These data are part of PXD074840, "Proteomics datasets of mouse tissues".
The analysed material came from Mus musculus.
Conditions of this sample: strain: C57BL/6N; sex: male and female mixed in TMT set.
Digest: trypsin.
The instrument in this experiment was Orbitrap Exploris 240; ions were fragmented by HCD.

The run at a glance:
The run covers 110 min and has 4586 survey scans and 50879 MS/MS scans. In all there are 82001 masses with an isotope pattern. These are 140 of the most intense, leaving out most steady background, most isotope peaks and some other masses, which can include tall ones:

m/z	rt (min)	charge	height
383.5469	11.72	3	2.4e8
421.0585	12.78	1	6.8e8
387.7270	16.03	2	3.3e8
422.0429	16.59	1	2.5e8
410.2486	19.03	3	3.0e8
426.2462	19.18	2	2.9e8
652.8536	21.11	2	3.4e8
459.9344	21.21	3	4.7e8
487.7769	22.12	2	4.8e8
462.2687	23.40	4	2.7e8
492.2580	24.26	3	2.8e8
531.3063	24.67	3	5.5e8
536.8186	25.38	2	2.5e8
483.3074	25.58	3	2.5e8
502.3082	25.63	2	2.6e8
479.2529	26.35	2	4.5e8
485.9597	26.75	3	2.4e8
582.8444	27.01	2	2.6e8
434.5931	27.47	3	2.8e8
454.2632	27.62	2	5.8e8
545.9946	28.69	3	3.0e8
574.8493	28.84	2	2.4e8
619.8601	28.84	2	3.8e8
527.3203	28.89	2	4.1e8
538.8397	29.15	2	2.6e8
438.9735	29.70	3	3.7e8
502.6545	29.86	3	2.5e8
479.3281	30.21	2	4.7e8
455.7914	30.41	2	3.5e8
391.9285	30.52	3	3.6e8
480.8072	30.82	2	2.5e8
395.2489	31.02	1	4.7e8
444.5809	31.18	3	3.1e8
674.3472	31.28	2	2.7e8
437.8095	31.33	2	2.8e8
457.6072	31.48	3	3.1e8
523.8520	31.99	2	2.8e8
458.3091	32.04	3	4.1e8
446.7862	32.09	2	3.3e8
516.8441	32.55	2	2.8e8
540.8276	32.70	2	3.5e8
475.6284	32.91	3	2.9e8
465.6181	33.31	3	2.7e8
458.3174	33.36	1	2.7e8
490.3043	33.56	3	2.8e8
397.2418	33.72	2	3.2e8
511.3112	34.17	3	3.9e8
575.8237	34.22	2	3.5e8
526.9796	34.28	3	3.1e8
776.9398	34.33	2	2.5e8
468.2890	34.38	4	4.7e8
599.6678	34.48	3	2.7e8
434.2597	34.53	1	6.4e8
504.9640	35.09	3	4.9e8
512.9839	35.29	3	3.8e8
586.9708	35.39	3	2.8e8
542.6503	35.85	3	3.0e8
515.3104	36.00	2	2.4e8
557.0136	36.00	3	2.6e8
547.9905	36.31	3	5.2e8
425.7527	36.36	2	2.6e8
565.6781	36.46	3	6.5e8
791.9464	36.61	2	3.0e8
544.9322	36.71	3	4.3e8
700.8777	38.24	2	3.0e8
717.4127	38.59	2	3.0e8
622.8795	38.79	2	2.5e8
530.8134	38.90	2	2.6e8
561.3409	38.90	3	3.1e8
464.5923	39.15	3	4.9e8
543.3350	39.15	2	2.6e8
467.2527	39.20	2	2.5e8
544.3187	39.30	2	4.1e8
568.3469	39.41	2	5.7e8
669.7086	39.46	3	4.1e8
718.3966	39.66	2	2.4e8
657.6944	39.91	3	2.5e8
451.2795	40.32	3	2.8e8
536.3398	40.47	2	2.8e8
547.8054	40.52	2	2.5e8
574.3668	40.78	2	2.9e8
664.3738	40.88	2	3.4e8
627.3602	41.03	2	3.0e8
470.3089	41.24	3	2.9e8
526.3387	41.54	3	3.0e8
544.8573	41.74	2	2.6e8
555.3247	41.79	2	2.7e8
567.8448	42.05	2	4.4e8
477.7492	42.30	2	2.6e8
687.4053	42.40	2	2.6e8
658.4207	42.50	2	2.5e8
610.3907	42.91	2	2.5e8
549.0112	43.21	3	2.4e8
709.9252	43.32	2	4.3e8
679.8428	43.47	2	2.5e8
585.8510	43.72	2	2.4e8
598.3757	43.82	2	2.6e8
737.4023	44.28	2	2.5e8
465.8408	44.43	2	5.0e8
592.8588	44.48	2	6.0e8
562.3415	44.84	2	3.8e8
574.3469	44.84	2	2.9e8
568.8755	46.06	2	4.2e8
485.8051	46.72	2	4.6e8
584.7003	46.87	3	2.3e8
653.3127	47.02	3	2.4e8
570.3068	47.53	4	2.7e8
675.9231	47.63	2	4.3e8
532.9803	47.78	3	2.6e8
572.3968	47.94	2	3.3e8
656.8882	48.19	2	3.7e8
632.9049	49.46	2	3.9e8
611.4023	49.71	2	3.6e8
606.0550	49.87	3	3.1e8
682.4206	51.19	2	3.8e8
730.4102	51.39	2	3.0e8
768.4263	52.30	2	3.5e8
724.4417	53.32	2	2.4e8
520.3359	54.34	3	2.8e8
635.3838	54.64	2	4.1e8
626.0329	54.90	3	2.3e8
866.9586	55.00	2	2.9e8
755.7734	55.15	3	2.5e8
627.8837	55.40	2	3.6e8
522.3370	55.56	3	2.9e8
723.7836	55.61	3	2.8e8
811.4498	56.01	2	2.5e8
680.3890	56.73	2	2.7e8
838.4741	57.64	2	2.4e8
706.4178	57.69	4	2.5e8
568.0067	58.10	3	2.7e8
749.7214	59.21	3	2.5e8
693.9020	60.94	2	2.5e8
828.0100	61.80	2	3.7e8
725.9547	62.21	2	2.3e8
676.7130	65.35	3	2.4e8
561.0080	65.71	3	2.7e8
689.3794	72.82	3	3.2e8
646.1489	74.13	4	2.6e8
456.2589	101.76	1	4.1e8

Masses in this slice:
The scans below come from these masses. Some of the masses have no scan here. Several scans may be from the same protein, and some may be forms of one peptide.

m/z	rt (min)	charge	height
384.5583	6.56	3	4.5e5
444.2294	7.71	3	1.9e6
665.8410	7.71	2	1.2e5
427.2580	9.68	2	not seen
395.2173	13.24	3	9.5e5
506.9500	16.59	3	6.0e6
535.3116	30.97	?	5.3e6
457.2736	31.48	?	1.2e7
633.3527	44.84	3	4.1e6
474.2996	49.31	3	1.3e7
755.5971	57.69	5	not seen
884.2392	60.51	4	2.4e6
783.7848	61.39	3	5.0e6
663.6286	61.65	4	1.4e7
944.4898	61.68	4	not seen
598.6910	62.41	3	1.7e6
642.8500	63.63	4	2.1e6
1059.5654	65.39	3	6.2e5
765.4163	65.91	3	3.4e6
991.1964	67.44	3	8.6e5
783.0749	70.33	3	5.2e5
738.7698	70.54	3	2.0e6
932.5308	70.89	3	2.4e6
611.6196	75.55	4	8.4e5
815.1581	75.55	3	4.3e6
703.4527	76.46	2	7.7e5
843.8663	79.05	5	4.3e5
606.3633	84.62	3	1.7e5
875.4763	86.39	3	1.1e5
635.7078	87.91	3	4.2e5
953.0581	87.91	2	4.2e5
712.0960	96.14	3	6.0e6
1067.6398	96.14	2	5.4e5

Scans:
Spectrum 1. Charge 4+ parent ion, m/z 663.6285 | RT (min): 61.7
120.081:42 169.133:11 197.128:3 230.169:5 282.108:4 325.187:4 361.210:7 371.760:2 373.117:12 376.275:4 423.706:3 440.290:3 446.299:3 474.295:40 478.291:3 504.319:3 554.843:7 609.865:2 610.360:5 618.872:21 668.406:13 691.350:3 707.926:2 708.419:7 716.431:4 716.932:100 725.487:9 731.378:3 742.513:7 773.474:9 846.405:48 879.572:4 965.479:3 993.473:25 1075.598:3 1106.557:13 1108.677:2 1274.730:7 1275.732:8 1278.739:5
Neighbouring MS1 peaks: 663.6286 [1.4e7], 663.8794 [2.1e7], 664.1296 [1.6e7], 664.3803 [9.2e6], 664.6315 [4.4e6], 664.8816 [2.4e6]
Candidate sequences:
- [TMT6plex]-MIPC[Carbamidomethyl]DFLIPVQTQHPIRK[TMT6plex], probability 99%
From: Glucose-6-phosphate isomerase (Gpi, P06745)
Interpreted peaks:
  376.275 y1
  742.513 y4
  371.760 y4^2
  879.572 y5
  440.290 y5^2
  504.319 y6^2
  1108.677 y7
  554.843 y7^2
  618.872 y8^2
  668.406 y9^2
  716.932 y10^2
  478.291 y10^3
  773.474 y11^2
  361.210 b1
  474.295 b2
  731.378 b4
  846.405 b5
  993.473 b6
  1106.557 b7
  725.487 y4-NH3
  609.865 y8-H2O^2
  610.360 y8-NH3^2
  707.926 y10-H2O^2
  708.419 y10-NH3^2
  446.299 a2
  965.479 a6
  169.133 internal-PV-CO
  197.128 internal-PV
  325.187 internal-PVQ
  373.117 internal-PC[Carbamidomethyl]D
  691.350 internal-PVQTQH
  120.081 F immonium
  230.169 intact tag

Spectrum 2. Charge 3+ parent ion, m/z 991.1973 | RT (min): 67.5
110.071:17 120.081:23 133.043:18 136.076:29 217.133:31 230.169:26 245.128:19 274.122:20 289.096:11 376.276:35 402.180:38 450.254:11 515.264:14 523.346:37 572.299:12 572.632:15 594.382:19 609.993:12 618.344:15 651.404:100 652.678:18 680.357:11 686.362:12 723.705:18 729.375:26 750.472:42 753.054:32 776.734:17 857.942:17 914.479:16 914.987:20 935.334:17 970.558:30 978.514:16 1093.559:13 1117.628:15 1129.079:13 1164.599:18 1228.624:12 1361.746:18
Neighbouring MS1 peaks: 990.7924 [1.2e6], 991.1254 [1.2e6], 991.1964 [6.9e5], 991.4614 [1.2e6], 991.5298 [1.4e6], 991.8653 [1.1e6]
Candidate sequences:
- [TMT6plex]-GYPAHTEEDK[TMT6plex]QIQTEAAQLLTGL, probability 90%
From: Regulator of microtubule dynamics protein 1 (Rmdn1, Q9DCV4)
Interpreted peaks:
  450.254 b2
  618.344 b4
  857.942 b11^2
  914.479 b12^2
  978.514 b13^2
  1093.559 b15^2
  1129.079 b16^2
  1164.599 b17^2
  1228.624 b18^2
  110.071 H immonium
  136.076 Y immonium
  230.169 intact tag
  914.987 b12^2 iso1

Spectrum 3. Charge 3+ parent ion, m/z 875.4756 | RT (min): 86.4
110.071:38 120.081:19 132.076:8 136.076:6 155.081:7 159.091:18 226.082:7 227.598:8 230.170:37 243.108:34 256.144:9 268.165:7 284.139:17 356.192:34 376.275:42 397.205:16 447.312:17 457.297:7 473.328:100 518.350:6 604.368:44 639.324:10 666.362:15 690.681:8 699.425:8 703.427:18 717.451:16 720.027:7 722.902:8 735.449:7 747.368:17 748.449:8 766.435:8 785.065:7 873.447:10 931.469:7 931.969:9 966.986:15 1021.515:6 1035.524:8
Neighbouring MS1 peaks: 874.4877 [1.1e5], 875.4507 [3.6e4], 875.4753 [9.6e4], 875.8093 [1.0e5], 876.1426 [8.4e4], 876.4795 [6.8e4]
Candidate sequences:
- NQLLEQFPGIEPWLNQIMPK[TMT6plex], probability 90%
From: Malignant T-cell-amplified sequence 1 (Mcts1, Q9DB27)
Interpreted peaks:
  376.275 y1
  473.328 y2
  604.368 y3
  717.451 y4
  243.108 b2
  356.192 b3
  873.447 b7
  226.082 b2-NH3
  155.081 internal-PG
  256.144 internal-PW-CO
  268.165 internal-PGI
  284.139 internal-PW
  397.205 internal-PGIE
  639.324 internal-PWLNQ
  120.081 F immonium
  159.091 W immonium
  230.170 intact tag

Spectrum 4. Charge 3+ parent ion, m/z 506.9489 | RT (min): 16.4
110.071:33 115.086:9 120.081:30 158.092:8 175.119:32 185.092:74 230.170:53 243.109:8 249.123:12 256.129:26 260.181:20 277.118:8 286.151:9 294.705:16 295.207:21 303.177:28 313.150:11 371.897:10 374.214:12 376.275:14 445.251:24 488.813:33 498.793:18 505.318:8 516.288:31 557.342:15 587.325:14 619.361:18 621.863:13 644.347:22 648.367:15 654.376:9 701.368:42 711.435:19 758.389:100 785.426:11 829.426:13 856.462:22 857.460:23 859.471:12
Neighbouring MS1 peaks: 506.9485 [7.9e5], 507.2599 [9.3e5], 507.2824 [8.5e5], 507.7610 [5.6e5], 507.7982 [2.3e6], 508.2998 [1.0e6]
Candidate sequences:
- FEEHK[TMT6plex]NEK[TMT6plex], probability 99%
From: NADH dehydrogenase [ubiquinone] 1 beta subcomplex subunit 9 (Ndufb9, Q9CQJ8)
Interpreted peaks:
  376.275 y1
  505.318 y2
  619.361 y3
  488.813 y4^2
  557.342 y5^2
  371.897 y5^3
  621.863 y6^2
  277.118 b2
  249.123 a2
  110.071 H immonium
  120.081 F immonium
  230.170 intact tag

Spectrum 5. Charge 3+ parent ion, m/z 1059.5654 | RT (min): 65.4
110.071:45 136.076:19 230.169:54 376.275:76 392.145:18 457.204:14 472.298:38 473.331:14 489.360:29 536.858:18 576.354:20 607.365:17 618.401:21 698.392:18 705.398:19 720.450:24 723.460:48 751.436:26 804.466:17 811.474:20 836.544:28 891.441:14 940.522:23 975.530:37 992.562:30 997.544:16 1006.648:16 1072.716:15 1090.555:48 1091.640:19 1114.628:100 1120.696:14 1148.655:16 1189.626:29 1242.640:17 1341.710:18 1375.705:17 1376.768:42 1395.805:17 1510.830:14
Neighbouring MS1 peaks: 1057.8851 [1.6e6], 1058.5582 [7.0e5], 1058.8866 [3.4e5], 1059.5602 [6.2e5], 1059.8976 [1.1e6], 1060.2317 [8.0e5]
Candidate sequences:
- [TMT6plex]-IEPELEGSSAVTSHDSSTNGLISFIK[TMT6plex], probability 99%
From: Glucose-6-phosphate isomerase (Gpi, P06745)
Interpreted peaks:
  376.275 y1
  489.360 y2
  723.460 y4
  836.544 y5
  1006.648 y7
  1120.696 y8
  1395.805 y11
  1510.830 y12
  472.298 b2
  698.392 b4
  811.474 b5
  940.522 b6
  997.544 b7
  1242.640 b10
  1341.710 b11
  891.441 b15^2
  110.071 H immonium
  230.169 intact tag

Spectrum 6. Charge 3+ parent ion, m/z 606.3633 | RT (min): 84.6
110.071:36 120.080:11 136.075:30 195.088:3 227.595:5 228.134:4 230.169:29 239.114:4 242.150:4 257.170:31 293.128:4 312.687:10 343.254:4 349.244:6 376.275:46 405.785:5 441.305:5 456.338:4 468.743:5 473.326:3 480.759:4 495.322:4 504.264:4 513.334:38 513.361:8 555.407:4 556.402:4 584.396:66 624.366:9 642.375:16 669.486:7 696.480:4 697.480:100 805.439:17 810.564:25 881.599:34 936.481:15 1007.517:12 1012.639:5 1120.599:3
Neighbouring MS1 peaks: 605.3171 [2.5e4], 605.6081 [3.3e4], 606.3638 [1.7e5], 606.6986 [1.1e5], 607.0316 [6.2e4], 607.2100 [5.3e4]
Candidate sequences:
- [TMT6plex]-ILGALIAMYEHK[TMT6plex], probability 99%
From: Glucose-6-phosphate isomerase (Gpi, P06745)
Interpreted peaks:
  376.275 y1
  513.334 y2
  257.170 y2^2
  642.375 y3
  805.439 y4
  936.481 y5
  468.743 y5^2
  1007.517 y6
  504.264 y6^2
  1120.599 y7
  343.254 b1
  456.338 b2
  513.361 b3
  584.396 b4
  697.480 b5
  810.564 b6
  881.599 b7
  1012.639 b8
  495.322 y2-H2O
  624.366 y3-H2O
  312.687 y3-H2O^2
  556.402 a4
  669.486 a5
  242.150 internal-LGA
  110.071 H immonium
  136.075 Y immonium
  230.169 intact tag

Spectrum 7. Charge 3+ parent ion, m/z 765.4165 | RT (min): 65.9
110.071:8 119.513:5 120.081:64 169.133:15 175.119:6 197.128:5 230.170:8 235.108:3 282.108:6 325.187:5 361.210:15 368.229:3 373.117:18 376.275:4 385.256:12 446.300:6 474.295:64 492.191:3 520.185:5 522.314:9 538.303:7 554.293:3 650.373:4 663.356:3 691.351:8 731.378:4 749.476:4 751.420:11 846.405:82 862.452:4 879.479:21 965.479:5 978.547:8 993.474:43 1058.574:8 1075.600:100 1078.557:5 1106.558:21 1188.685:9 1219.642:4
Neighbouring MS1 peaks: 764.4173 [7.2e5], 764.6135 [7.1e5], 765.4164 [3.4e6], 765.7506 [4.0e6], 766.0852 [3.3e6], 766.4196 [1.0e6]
Relative to scan 1, the neutral mass is about 357.26 Da lighter. The peaks in common include scan 1's b1, b2, b4, b5, b6 and b7. Shifted by that mass, divided by the ion's charge: that scan's y4 to 385.256 (y3 here), y5 to 522.314 (y4 here), y7 to 751.420 (y6 here), y10^2 to 538.303 (y9^2 here).
Candidate sequences:
- [TMT6plex]-MIPC[Carbamidomethyl]DFLIPVQTQHPIR, probability 99%
From: Glucose-6-phosphate isomerase (Gpi, P06745)
Interpreted peaks:
  175.119 y1
  385.256 y3
  522.314 y4
  650.373 y5
  751.420 y6
  879.479 y7
  978.547 y8
  1075.600 y9
  538.303 y9^2
  1188.685 y10
  862.452 y14^2
  361.210 b1
  474.295 b2
  731.378 b4
  846.405 b5
  993.474 b6
  1106.558 b7
  1219.642 b8
  368.229 y3-NH3
  1058.574 y9-NH3
  446.300 a2
  965.479 a6
  1078.557 a7
  169.133 internal-PV-CO
  197.128 internal-PV
  325.187 internal-PVQ
  373.117 internal-PC[Carbamidomethyl]D
  520.185 internal-PC[Carbamidomethyl]DF
  554.293 internal-PVQTQ
  691.351 internal-PVQTQH
  110.071 H immonium
  120.081 F immonium
  230.170 intact tag

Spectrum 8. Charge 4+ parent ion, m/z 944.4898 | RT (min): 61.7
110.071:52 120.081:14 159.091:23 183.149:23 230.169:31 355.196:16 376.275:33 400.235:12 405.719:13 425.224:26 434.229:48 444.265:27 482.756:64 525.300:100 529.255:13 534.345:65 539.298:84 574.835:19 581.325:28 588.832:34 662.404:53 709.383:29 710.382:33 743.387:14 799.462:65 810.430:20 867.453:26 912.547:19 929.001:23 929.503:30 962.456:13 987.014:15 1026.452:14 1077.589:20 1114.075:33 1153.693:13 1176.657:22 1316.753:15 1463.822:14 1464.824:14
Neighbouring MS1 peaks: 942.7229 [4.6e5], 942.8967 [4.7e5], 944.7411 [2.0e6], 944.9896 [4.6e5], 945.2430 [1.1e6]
Candidate sequences:
- [TMT6plex]-VDHQTGPIVWGEPGTN[Deamidated]GQHAFYQLIHQGTK[TMT6plex], probability 98%
From: Glucose-6-phosphate isomerase (Gpi, P06745)
Interpreted peaks:
  376.275 y1
  534.345 y3
  662.404 y4
  799.462 y5
  400.235 y5^2
  912.547 y6
  1153.693 y8
  1316.753 y9
  1463.822 y10
  929.001 y14^2
  1114.075 y18^2
  444.265 b2
  581.325 b3
  709.383 b4
  355.196 b4^2
  810.430 b5
  405.719 b5^2
  867.453 b6
  434.229 b6^2
  482.756 b7^2
  1077.589 b8
  539.298 b8^2
  1176.657 b9
  588.832 b9^2
  710.382 b11^2
  425.224 b6-H2O^2
  110.071 H immonium
  120.081 F immonium
  159.091 W immonium
  230.169 intact tag
  929.503 y14^2 iso1
  1464.824 y10 iso1

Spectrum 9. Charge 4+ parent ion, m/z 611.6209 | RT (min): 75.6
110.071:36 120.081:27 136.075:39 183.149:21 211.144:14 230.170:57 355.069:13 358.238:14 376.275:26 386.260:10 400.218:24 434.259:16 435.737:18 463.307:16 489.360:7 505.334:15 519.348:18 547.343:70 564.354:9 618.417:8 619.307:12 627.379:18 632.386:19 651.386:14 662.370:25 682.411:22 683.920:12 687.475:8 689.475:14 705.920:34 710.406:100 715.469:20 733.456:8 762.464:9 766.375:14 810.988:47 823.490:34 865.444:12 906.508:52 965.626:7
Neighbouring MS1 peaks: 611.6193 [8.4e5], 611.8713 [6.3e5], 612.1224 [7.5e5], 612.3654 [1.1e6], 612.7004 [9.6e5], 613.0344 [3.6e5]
Candidate sequences:
- [TMT6plex]-FGLYLPLFK[TMT6plex]PSASTSK[TMT6plex], probability 99%
From: Electrogenic aspartate/glutamate antiporter SLC25A13, mitochondrial (Slc25a13, Q9QXX4)
Interpreted peaks:
  376.275 y1
  463.307 y2
  564.354 y3
  651.386 y4
  906.508 y7
  632.386 y8^2
  705.920 y9^2
  762.464 y10^2
  810.988 y11^2
  434.259 b2
  547.343 b3
  710.406 b4
  823.490 b5
  519.348 a3
  682.411 a4
  183.149 internal-LP-CO
  211.144 internal-LP
  505.334 internal-FK[TMT6plex]
  618.417 internal-LFK[TMT6plex]
  715.469 internal-PLFK[TMT6plex]
  120.081 F immonium
  136.075 Y immonium
  230.170 intact tag

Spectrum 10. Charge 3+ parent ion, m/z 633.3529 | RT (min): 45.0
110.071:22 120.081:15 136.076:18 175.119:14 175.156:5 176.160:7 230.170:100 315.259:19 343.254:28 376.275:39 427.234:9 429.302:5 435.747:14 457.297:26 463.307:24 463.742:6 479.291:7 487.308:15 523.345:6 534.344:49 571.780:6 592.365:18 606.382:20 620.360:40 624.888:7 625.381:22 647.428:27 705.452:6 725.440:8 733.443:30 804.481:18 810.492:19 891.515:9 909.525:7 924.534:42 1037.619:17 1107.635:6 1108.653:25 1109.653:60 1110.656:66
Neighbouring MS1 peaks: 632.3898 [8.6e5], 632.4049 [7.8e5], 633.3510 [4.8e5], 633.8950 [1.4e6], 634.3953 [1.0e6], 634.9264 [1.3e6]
Candidate sequences: not identified

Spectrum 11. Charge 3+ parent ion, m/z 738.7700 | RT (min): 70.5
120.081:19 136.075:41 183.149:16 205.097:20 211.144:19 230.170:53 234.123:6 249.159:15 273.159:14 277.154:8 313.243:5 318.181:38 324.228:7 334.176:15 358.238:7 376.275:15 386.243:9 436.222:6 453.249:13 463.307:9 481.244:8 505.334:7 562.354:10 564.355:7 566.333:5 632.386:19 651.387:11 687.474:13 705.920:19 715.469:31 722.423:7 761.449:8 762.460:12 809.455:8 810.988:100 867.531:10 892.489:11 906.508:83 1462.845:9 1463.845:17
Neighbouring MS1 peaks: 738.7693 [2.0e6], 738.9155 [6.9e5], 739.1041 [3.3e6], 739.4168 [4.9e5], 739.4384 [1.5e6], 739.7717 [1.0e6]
Against scan 9, the neutral mass is about 229.17 Da lighter. Shared peaks include that scan's y2, y3, y4, y7, y8^2, y9^2, y10^2 and y11^2. Moved by the same mass: that scan's b2 to 205.097, b3 to 318.181, b4 to 481.244.
Candidate sequences:
- FGLYLPLFK[TMT6plex]PSASTSK[TMT6plex], probability 99%
From: Electrogenic aspartate/glutamate antiporter SLC25A13, mitochondrial (Slc25a13, Q9QXX4)
Interpreted peaks:
  376.275 y1
  463.307 y2
  564.355 y3
  651.387 y4
  722.423 y5
  809.455 y6
  906.508 y7
  632.386 y8^2
  705.920 y9^2
  762.460 y10^2
  810.988 y11^2
  867.531 y12^2
  205.097 b2
  318.181 b3
  481.244 b4
  453.249 a4
  183.149 internal-LP-CO
  211.144 internal-LP
  249.159 internal-LY-CO
  277.154 internal-LY
  324.228 internal-LPL
  334.176 internal-GLY
  505.334 internal-FK[TMT6plex]
  715.469 internal-PLFK[TMT6plex]
  120.081 F immonium
  136.075 Y immonium
  230.170 intact tag

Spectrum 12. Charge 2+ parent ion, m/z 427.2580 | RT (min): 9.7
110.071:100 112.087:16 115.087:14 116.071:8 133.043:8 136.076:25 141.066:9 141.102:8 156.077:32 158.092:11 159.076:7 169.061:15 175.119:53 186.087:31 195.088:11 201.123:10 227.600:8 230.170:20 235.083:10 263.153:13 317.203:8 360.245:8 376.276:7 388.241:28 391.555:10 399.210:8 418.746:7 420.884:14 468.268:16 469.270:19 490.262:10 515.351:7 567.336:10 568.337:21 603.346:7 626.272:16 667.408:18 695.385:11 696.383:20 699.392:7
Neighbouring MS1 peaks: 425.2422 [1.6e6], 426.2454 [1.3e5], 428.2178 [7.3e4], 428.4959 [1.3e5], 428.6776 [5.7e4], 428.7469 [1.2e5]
Candidate sequences: no confident match

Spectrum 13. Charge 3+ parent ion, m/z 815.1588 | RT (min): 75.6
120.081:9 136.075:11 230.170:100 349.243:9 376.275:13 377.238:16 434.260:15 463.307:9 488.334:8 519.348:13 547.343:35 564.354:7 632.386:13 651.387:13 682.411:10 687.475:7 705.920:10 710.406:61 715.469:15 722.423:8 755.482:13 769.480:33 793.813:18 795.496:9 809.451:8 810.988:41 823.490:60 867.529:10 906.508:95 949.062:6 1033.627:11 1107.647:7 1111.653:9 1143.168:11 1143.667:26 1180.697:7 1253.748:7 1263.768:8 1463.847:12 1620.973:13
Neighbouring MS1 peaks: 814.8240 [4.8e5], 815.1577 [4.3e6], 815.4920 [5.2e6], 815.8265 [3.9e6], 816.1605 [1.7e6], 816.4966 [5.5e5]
The same neutral mass as scan 9, at another charge and at about the same time. The peaks in common include scan 9's y1, y2, y3, y4, y7, y8^2, y9^2 and y11^2.
Candidate sequences:
- [TMT6plex]-FGLYLPLFK[TMT6plex]PSASTSK[TMT6plex], probability 99%
From: Electrogenic aspartate/glutamate antiporter SLC25A13, mitochondrial (Slc25a13, Q9QXX4)
Interpreted peaks:
  376.275 y1
  463.307 y2
  564.354 y3
  651.387 y4
  722.423 y5
  809.451 y6
  906.508 y7
  1263.768 y8
  632.386 y8^2
  705.920 y9^2
  1620.973 y11
  810.988 y11^2
  867.529 y12^2
  949.062 y13^2
  377.238 b1
  434.260 b2
  547.343 b3
  710.406 b4
  823.490 b5
  1033.627 b7
  1180.697 b8
  769.480 b9^2
  349.243 a1
  519.348 a3
  682.411 a4
  795.496 a5
  715.469 internal-PLFK[TMT6plex]
  120.081 F immonium
  136.075 Y immonium
  230.170 intact tag

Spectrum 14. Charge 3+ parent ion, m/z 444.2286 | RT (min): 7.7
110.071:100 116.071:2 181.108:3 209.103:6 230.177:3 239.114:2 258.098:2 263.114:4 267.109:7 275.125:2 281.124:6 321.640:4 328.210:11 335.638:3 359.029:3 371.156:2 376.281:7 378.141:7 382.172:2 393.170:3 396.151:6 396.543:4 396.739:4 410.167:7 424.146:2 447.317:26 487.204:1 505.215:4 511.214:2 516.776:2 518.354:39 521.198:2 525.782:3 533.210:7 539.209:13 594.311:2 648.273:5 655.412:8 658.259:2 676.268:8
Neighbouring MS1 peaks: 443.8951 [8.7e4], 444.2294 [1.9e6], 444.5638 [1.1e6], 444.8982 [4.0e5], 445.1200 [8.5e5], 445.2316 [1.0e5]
Candidate sequences:
- [Acetyl]-THEEHHAAK[TMT6plex], probability 99%
From: ATP-dependent 6-phosphofructokinase, muscle type (Pfkm, P47857)
Interpreted peaks:
  376.281 y1
  447.317 y2
  518.354 y3
  655.412 y4
  328.210 y4^2
  396.739 y5^2
  525.782 y7^2
  594.311 y8^2
  396.543 y8^3
  281.124 b2
  410.167 b3
  539.209 b4
  676.268 b5
  516.776 y7-H2O^2
  263.114 b2-H2O
  521.198 b4-H2O
  658.259 b5-H2O
  116.071 a1
  382.172 a3
  511.214 a4
  648.273 a5
  181.108 internal-HA-CO
  209.103 internal-HA
  239.114 internal-HE-CO
  267.109 internal-HE
  275.125 internal-HH
  378.141 internal-HEE-H2O
  396.151 internal-HEE
  533.210 internal-HEEH
  110.071 H immonium

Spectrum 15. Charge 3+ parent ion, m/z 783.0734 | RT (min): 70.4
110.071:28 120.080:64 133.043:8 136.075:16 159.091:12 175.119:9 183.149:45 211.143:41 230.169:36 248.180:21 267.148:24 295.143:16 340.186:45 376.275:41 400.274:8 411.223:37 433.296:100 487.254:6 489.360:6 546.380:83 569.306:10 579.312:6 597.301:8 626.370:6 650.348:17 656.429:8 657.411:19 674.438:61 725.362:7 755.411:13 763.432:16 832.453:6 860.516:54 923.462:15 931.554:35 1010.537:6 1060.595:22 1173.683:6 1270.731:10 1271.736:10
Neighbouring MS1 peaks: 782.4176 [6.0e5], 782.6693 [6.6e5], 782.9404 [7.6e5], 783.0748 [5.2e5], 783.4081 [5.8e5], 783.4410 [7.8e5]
Candidate sequences:
- [TMT6plex]-WYAIC[Carbamidomethyl]ISDVGDYEGIK[TMT6plex], probability 99%
From: Regulator of microtubule dynamics protein 1 (Rmdn1, Q9DCV4)
Interpreted peaks:
  376.275 y1
  489.360 y2
  546.380 y3
  1010.537 y7
  579.312 b2
  650.348 b3
  763.432 b4
  923.462 b5
  657.411 y4-H2O
  133.043 C(cam) immonium
  136.075 Y immonium
  159.091 W immonium
  230.169 intact tag

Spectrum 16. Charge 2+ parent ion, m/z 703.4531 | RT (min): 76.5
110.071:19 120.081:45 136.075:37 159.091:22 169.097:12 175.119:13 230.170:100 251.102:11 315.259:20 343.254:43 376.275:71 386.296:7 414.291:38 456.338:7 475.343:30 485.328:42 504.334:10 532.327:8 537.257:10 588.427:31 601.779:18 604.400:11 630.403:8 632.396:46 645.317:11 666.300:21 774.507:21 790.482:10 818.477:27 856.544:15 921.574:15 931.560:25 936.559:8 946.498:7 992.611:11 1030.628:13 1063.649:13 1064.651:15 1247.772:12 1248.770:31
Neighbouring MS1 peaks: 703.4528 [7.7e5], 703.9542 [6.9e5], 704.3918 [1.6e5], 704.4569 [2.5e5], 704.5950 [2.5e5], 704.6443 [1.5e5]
Candidate sequences:
- [TMT6plex]-LAAFWLVK[TMT6plex], probability 99%
From: Regulator of microtubule dynamics protein 1 (Rmdn1, Q9DCV4)
Interpreted peaks:
  376.275 y1
  475.343 y2
  588.427 y3
  774.507 y4
  921.574 y5
  992.611 y6
  1063.649 y7
  532.327 y7^2
  343.254 b1
  414.291 b2
  485.328 b3
  632.396 b4
  818.477 b5
  931.560 b6
  1030.628 b7
  315.259 a1
  386.296 a2
  604.400 a4
  790.482 a5
  120.081 F immonium
  159.091 W immonium
  230.170 intact tag
  1064.651 y7 iso1

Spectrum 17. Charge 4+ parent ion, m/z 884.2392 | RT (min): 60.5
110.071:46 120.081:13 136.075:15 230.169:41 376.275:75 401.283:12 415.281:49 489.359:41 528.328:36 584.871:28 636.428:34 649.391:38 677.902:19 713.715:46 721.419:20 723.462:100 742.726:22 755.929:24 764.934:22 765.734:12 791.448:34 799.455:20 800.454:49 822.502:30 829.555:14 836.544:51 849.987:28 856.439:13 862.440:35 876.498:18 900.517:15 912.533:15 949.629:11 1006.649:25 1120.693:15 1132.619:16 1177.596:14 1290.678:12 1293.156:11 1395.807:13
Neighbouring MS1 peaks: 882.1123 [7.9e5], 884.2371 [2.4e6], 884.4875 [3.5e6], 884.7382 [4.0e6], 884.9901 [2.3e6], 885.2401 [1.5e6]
Compared with scan 5, this peptide measures about 357.25 Da heavier. Recurring here: scan 5's y1, y2, y4, y5, y7, y8 and y11. Shifted by that mass: that scan's b2 to 829.555 (b3 here).
Candidate sequences:
- [TMT6plex]-K[TMT6plex]IEPELEGSSAVTSHDSSTNGLISFIK[TMT6plex], probability 99%
From: Glucose-6-phosphate isomerase (Gpi, P06745)
Interpreted peaks:
  376.275 y1
  489.359 y2
  636.428 y3
  723.462 y4
  836.544 y5
  949.629 y6
  1006.649 y7
  1120.693 y8
  1395.807 y11
  829.555 b3
  415.281 b3^2
  528.328 b5^2
  584.871 b6^2
  649.391 b7^2
  677.902 b8^2
  721.419 b9^2
  764.934 b10^2
  800.454 b11^2
  849.987 b12^2
  900.517 b13^2
  713.715 b16^3
  742.726 b17^3
  1293.156 b21^2
  862.440 b21^3
  791.448 b11-H2O^2
  110.071 H immonium
  120.081 F immonium
  230.169 intact tag

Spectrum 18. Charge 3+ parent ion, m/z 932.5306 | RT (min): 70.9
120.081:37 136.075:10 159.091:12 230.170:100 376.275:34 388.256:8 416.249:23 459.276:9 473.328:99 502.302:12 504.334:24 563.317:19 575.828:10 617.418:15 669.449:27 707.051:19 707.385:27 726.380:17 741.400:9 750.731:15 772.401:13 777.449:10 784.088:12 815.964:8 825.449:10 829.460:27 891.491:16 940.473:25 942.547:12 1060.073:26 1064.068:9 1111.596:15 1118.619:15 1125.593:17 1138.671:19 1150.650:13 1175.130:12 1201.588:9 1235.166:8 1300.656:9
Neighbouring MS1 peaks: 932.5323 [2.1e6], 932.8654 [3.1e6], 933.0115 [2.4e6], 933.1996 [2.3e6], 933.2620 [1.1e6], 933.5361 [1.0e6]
Candidate sequences:
- [TMT6plex]-WFYVDFGGVK[TMT6plex]PVGSEPVPK[TMT6plex], probability 99%
From: Electrogenic aspartate/glutamate antiporter SLC25A13, mitochondrial (Slc25a13, Q9QXX4)
Interpreted peaks:
  376.275 y1
  473.328 y2
  669.449 y4
  942.547 y7
  1138.671 y9
  416.249 b1
  563.317 b2
  726.380 b3
  825.449 b4
  940.473 b5
  1201.588 b8
  1300.656 b9
  829.460 b10^2
  1064.068 b15^2
  388.256 a1
  120.081 F immonium
  136.075 Y immonium
  159.091 W immonium
  230.170 intact tag
Looks chimeric with: [TMT6plex]-SDFVK[TMT6plex]DYPRPIMPNMVFIGGINC[Carbamidomethyl]LQK[TMT6plex] (4+), giving y2 504.334, y3 617.418, y4 777.449, y5 891.491, y8 1118.619, b6 1150.650

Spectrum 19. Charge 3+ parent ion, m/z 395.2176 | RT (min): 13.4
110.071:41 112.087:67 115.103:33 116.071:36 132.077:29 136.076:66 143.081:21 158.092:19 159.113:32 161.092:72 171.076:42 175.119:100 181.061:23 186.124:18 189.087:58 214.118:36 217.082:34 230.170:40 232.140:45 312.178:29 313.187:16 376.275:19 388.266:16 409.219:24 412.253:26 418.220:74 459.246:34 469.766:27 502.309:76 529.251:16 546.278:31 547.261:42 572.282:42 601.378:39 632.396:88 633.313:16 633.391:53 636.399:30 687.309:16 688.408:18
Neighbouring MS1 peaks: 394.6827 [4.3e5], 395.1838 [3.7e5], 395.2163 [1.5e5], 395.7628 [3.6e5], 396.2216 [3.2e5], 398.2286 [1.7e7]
Candidate sequences:
- [TMT6plex]-ENGLQHTR, probability 50%
- [TMT6plex]-PPGREDAGR, probability 5%
The fragments do not clearly separate these candidates.
From: Plakophilin-2 (Pkp2, Q9CQ73), if the peptide is right
Interpreted peaks, assuming the first:
  175.119 y1
  158.092 y1-NH3
  110.071 H immonium
  112.087 R-NH3 immonium
  230.170 intact tag

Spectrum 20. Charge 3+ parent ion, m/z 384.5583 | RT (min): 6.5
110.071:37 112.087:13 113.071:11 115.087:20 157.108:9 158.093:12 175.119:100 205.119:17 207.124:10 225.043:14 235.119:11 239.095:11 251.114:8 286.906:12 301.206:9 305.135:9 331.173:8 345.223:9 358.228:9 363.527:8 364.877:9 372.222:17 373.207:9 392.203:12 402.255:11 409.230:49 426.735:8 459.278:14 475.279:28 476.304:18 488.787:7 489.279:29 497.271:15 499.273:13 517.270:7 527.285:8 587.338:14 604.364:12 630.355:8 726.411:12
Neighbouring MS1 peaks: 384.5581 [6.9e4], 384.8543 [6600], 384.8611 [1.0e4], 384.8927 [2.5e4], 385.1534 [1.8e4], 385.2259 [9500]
Candidate sequences:
- [TMT6plex]-ATGQRPHR, probability 99%
From: Tryptophan--tRNA ligase, cytoplasmic (Wars1, P32921)
Interpreted peaks:
  175.119 y1
  409.230 y3
  205.119 y3^2
  301.206 b1
  402.255 b2
  459.278 b3
  587.338 b4
  372.222 b5^2
  489.279 b7^2
  157.108 y1-H2O
  158.093 y1-NH3
  392.203 y3-NH3
  726.411 b5-NH3
  207.124 internal-PH-CO
  235.119 internal-PH
  110.071 H immonium
  112.087 R-NH3 immonium

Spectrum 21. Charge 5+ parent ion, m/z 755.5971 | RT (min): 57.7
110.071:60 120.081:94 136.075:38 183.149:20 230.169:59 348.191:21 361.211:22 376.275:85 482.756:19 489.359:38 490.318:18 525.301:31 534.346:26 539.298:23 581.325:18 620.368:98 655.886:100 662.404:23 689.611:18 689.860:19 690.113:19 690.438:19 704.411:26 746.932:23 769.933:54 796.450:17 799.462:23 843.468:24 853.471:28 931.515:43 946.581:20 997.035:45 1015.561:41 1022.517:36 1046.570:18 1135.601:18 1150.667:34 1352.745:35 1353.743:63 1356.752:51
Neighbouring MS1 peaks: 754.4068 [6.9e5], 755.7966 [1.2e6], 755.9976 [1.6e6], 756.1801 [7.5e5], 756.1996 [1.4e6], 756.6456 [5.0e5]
Compared with scan 8, this peptide measures about 0.98 Da lighter. The peaks in common include scan 8's b3, b7^2, b8^2, y1, y3, y4 and y5.
Candidate sequences:
- [TMT6plex]-VDHQTGPIVWGEPGTNGQHAFYQLIHQGTK[TMT6plex], probability 90%
From: Glucose-6-phosphate isomerase (Gpi, P06745)
Interpreted peaks:
  376.275 y1
  534.346 y3
  662.404 y4
  799.462 y5
  581.325 b3
  482.756 b7^2
  539.298 b8^2
  110.071 H immonium
  120.081 F immonium
  136.075 Y immonium
  230.169 intact tag

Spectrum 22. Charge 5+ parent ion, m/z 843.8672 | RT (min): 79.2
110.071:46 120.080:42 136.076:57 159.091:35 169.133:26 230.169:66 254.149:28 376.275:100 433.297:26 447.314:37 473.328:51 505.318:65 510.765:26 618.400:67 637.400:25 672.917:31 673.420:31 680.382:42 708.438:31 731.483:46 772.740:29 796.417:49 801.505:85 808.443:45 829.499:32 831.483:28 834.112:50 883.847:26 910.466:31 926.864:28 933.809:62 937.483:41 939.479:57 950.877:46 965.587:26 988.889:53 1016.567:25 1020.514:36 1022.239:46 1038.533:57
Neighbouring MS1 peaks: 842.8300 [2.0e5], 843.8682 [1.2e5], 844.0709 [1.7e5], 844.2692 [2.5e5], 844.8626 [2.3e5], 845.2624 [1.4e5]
Candidate sequences:
- [TMT6plex]-TFTTQETITNAETAK[TMT6plex]EWFLEAAK[TMT6plex]DPSAVAK[TMT6plex], probability 90%
From: Glucose-6-phosphate isomerase (Gpi, P06745)
Interpreted peaks:
  376.275 y1
  447.314 y2
  801.505 y6
  637.400 y8^2
  672.917 y9^2
  708.438 y10^2
  829.499 y12^2
  883.847 y18^3
  926.864 y19^3
  1022.239 y22^3
  680.382 b4
  808.443 b5
  937.483 b6
  1038.533 b7
  1020.514 b7-H2O
  120.080 F immonium
  159.091 W immonium
  230.169 intact tag
  673.420 y9^2 iso1

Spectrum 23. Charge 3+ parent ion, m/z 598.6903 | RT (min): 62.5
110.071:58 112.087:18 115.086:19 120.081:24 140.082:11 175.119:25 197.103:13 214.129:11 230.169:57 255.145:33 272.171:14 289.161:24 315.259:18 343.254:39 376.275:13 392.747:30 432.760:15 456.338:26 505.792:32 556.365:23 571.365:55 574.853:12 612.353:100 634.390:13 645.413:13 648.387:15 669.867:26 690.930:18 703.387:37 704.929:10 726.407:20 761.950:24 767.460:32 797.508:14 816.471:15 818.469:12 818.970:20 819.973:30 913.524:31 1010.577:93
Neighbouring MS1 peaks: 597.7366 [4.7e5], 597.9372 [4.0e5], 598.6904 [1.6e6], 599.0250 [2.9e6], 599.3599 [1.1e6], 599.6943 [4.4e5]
Candidate sequences:
- [TMT6plex]-ILN[Deamidated]GRPPLGFLNPR, probability 99%
From: Tripeptidyl-peptidase 1 (Tpp1, O89023)
Interpreted peaks:
  175.119 y1
  272.171 y2
  703.387 y6
  816.471 y7
  913.524 y8
  1010.577 y9
  505.792 y9^2
  612.353 y11^2
  669.867 y12^2
  726.407 y13^2
  343.254 b1
  456.338 b2
  571.365 b3
  392.747 b5^2
  574.853 b9^2
  648.387 b10^2
  704.929 b11^2
  761.950 b12^2
  255.145 y2-NH3
  767.460 b5-NH3
  432.760 b6-NH3^2
  315.259 a1
  214.129 internal-GR
  112.087 R-NH3 immonium
  120.081 F immonium
  230.169 intact tag

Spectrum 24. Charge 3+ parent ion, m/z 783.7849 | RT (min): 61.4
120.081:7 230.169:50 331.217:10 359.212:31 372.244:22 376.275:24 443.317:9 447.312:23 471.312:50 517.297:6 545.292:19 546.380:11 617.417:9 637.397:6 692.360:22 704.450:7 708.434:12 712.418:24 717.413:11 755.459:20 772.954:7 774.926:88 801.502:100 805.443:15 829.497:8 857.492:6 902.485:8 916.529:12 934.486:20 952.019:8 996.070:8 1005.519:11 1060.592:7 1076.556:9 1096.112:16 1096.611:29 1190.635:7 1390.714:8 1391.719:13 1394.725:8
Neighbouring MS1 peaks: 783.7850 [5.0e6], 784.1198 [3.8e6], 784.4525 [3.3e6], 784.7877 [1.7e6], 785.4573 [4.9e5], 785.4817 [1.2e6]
Compared with scan 22, this peptide measures about 1865.97 Da lighter. Shared peaks include scan 22's y1, y2, y6, y8^2, y10^2 and y12^2.
Candidate sequences:
- [TMT6plex]-EWFLEAAK[TMT6plex]DPSAVAK[TMT6plex], probability 99%
From: Glucose-6-phosphate isomerase (Gpi, P06745)
Interpreted peaks:
  376.275 y1
  447.312 y2
  546.380 y3
  617.417 y4
  704.450 y5
  801.502 y6
  916.529 y7
  637.397 y8^2
  708.434 y10^2
  772.954 y11^2
  829.497 y12^2
  996.070 y14^2
  359.212 b1
  545.292 b2
  692.360 b3
  805.443 b4
  934.486 b5
  1005.519 b6
  1076.556 b7
  717.413 b8^2
  774.926 b9^2
  902.485 b12^2
  952.019 b13^2
  331.217 a1
  517.297 a2
  120.081 F immonium
  230.169 intact tag

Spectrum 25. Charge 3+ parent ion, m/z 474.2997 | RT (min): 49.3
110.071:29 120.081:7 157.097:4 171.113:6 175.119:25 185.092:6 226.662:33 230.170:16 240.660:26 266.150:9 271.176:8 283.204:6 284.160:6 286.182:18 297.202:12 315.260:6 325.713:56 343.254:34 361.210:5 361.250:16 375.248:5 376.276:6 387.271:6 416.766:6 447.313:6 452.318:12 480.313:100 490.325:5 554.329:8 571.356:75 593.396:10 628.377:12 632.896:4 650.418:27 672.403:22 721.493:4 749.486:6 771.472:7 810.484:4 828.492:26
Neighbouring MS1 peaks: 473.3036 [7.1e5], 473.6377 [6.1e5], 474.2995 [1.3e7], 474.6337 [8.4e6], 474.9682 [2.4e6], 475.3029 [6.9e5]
Candidate sequences:
- [TMT6plex]-LHLGVTPSVLR, probability 99%
From: Tripeptidyl-peptidase 1 (Tpp1, O89023)
Interpreted peaks:
  175.119 y1
  387.271 y3
  571.356 y5
  286.182 y5^2
  672.403 y6
  771.472 y7
  828.492 y8
  343.254 b1
  480.313 b2
  240.660 b2^2
  593.396 b3
  297.202 b3^2
  650.418 b4
  325.713 b4^2
  749.486 b5
  375.248 b5^2
  271.176 y2-NH3
  554.329 y5-NH3
  810.484 y8-H2O
  416.766 b6-H2O^2
  315.260 a1
  452.318 a2
  721.493 a5
  157.097 internal-GV
  171.113 internal-LG
  185.092 internal-PS
  266.150 internal-PSV-H2O
  284.160 internal-PSV
  110.071 H immonium
  230.170 intact tag

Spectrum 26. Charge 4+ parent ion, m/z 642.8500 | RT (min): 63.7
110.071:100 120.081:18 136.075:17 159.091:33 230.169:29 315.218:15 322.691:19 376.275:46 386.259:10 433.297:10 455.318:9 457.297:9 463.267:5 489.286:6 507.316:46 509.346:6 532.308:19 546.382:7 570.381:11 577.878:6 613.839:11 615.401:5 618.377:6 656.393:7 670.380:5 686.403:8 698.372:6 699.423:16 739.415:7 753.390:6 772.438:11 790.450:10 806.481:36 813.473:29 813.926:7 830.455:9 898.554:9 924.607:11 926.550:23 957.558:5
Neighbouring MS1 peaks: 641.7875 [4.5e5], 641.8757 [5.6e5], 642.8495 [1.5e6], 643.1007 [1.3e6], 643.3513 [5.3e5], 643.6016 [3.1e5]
Candidate sequences:
- [TMT6plex]-GIGIENIHYLNDGLWHMK[TMT6plex], probability 99%
From: Malignant T-cell-amplified sequence 1 (Mcts1, Q9DB27) (or a close relative)
Interpreted peaks:
  376.275 y1
  507.316 y2
  322.691 y3^2
  830.455 y4
  753.390 y10^2
  457.297 b3
  570.381 b4
  699.423 b5
  813.473 b6
  926.550 b7
  532.308 b8^2
  613.839 b9^2
  670.380 b10^2
  898.554 a7
  110.071 H immonium
  136.075 Y immonium
  159.091 W immonium
  230.169 intact tag

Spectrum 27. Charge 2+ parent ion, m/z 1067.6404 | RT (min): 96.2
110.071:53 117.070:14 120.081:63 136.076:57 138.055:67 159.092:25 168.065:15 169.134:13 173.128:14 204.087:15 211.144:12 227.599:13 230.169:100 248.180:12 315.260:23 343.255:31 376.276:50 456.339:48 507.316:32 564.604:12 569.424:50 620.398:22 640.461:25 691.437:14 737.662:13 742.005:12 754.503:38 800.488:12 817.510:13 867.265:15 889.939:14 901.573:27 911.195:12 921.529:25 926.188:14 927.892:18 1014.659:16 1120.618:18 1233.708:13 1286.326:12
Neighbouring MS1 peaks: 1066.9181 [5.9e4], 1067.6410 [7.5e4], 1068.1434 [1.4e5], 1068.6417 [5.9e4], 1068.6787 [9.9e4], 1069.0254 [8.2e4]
Candidate sequences:
- [TMT6plex]-ILLANFLAQTEALMK[TMT6plex], probability 99%
From: Glucose-6-phosphate isomerase (Gpi, P06745)
Interpreted peaks:
  376.276 y1
  507.316 y2
  620.398 y3
  691.437 y4
  921.529 y6
  1120.618 y8
  1233.708 y9
  343.255 b1
  456.339 b2
  569.424 b3
  640.461 b4
  754.503 b5
  901.573 b6
  1014.659 b7
  315.260 a1
  120.081 F immonium
  230.169 intact tag

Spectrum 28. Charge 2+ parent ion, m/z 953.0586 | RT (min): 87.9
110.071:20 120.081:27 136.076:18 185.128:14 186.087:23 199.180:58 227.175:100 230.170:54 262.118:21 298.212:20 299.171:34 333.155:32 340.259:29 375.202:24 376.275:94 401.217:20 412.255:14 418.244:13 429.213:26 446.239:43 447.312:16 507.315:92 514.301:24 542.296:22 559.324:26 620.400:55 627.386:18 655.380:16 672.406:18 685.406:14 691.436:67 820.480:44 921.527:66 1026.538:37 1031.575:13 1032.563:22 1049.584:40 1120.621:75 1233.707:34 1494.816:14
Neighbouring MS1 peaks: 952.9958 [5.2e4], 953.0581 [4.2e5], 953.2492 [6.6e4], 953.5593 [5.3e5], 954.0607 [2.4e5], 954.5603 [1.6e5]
Compared with scan 27, the neutral mass is about 229.16 Da lighter. The peaks in common include that scan's y1, y2, y3, y4, y6, y8 and y9. Shifted by that mass: that scan's b2 to 227.175, b3 to 340.259, b6 to 672.406.
Candidate sequences:
- ILLANFLAQTEALMK[TMT6plex], probability 99%
From: Glucose-6-phosphate isomerase (Gpi, P06745)
Interpreted peaks:
  376.275 y1
  507.315 y2
  620.400 y3
  691.436 y4
  820.480 y5
  921.527 y6
  1049.584 y7
  1120.621 y8
  1233.707 y9
  1494.816 y11
  227.175 b2
  340.259 b3
  672.406 b6
  1031.575 y7-H2O
  1032.563 y7-NH3
  655.380 b6-NH3
  199.180 a2
  185.128 internal-LA
  186.087 internal-AN
  262.118 internal-NF
  298.212 internal-LLA
  299.171 internal-LAN
  333.155 internal-ANF
  375.202 internal-NFL
  412.255 internal-LLAN
  446.239 internal-LANF
  120.081 F immonium
  230.170 intact tag

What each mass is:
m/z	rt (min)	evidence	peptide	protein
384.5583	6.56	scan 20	[TMT6plex]-ATGQRPHR	Wars1
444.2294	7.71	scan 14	[Acetyl]-THEEHHAAK[TMT6plex]	Pfkm
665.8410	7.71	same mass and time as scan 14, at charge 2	[Acetyl]-THEEHHAAK[TMT6plex]	Pfkm
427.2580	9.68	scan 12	unknown	-
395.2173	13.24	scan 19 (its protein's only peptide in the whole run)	[TMT6plex]-ENGLQHTR (uncertain)	Pkp2, if the peptide is right (rests on one peptide)
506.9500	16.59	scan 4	FEEHK[TMT6plex]NEK[TMT6plex]	Ndufb9
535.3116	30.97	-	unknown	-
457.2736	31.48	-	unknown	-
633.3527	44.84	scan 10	unknown	-
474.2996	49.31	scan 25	[TMT6plex]-LHLGVTPSVLR	Tpp1
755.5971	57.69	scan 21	[TMT6plex]-VDHQTGPIVWGEPGTNGQHAFYQLIHQGTK[TMT6plex]	Gpi
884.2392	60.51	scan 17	[TMT6plex]-K[TMT6plex]IEPELEGSSAVTSHDSSTNGLISFIK[TMT6plex]	Gpi
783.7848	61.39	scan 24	[TMT6plex]-EWFLEAAK[TMT6plex]DPSAVAK[TMT6plex]	Gpi
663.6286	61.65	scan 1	[TMT6plex]-MIPC[Carbamidomethyl]DFLIPVQTQHPIRK[TMT6plex]	Gpi
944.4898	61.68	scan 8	[TMT6plex]-VDHQTGPIVWGEPGTN[Deamidated]GQHAFYQLIHQGTK[TMT6plex]	Gpi
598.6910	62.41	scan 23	[TMT6plex]-ILN[Deamidated]GRPPLGFLNPR	Tpp1
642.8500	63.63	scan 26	[TMT6plex]-GIGIENIHYLNDGLWHMK[TMT6plex]	Mcts1 (or a close relative)
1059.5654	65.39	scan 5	[TMT6plex]-IEPELEGSSAVTSHDSSTNGLISFIK[TMT6plex]	Gpi
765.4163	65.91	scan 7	[TMT6plex]-MIPC[Carbamidomethyl]DFLIPVQTQHPIR	Gpi
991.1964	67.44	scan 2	[TMT6plex]-GYPAHTEEDK[TMT6plex]QIQTEAAQLLTGL	Rmdn1
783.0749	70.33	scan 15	[TMT6plex]-WYAIC[Carbamidomethyl]ISDVGDYEGIK[TMT6plex]	Rmdn1
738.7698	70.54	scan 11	FGLYLPLFK[TMT6plex]PSASTSK[TMT6plex]	Slc25a13
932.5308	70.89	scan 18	[TMT6plex]-WFYVDFGGVK[TMT6plex]PVGSEPVPK[TMT6plex]	Slc25a13
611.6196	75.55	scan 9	[TMT6plex]-FGLYLPLFK[TMT6plex]PSASTSK[TMT6plex]	Slc25a13
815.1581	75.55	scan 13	[TMT6plex]-FGLYLPLFK[TMT6plex]PSASTSK[TMT6plex]	Slc25a13
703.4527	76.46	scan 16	[TMT6plex]-LAAFWLVK[TMT6plex]	Rmdn1
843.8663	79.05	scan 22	[TMT6plex]-TFTTQETITNAETAK[TMT6plex]EWFLEAAK[TMT6plex]DPSAVAK[TMT6plex]	Gpi
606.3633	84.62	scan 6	[TMT6plex]-ILGALIAMYEHK[TMT6plex]	Gpi
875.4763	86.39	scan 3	NQLLEQFPGIEPWLNQIMPK[TMT6plex]	Mcts1
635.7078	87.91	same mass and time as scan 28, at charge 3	ILLANFLAQTEALMK[TMT6plex]	Gpi
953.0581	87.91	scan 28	ILLANFLAQTEALMK[TMT6plex]	Gpi
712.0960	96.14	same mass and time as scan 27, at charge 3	[TMT6plex]-ILLANFLAQTEALMK[TMT6plex]	Gpi
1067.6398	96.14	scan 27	[TMT6plex]-ILLANFLAQTEALMK[TMT6plex]	Gpi

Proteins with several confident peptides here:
- Scans 1, 5, 6, 7, 8, 17, 21, 22, 24, 27 and 28: 9 peptides of Glucose-6-phosphate isomerase (Gpi, P06745). These scans cover residues 212-241, 371-418, 424-438, 486-497 and 524-550 of its 558 residues.
- Scans 2, 15 and 16: 3 peptides of Regulator of microtubule dynamics protein 1 (Rmdn1, Q9DCV4). These scans cover residues 161-176, 273-280 and 283-305 of its 305 residues.
- Scans 3 and 26: 2 peptides of Malignant T-cell-amplified sequence 1 (Mcts1, Q9DB27). These scans cover residues 27-46 and 161-178 of its 181 residues. 1 of the peptides could also come from a close relative.
- Scans 9, 11, 13 and 18: 2 peptides of Electrogenic aspartate/glutamate antiporter SLC25A13, mitochondrial (Slc25a13, Q9QXX4). These scans cover residues 607-625 and 655-670 of its 676 residues.
- Scans 23 and 25: 2 peptides of Tripeptidyl-peptidase 1 (Tpp1, O89023). These scans cover residues 195-205 and 492-505 of its 562 residues.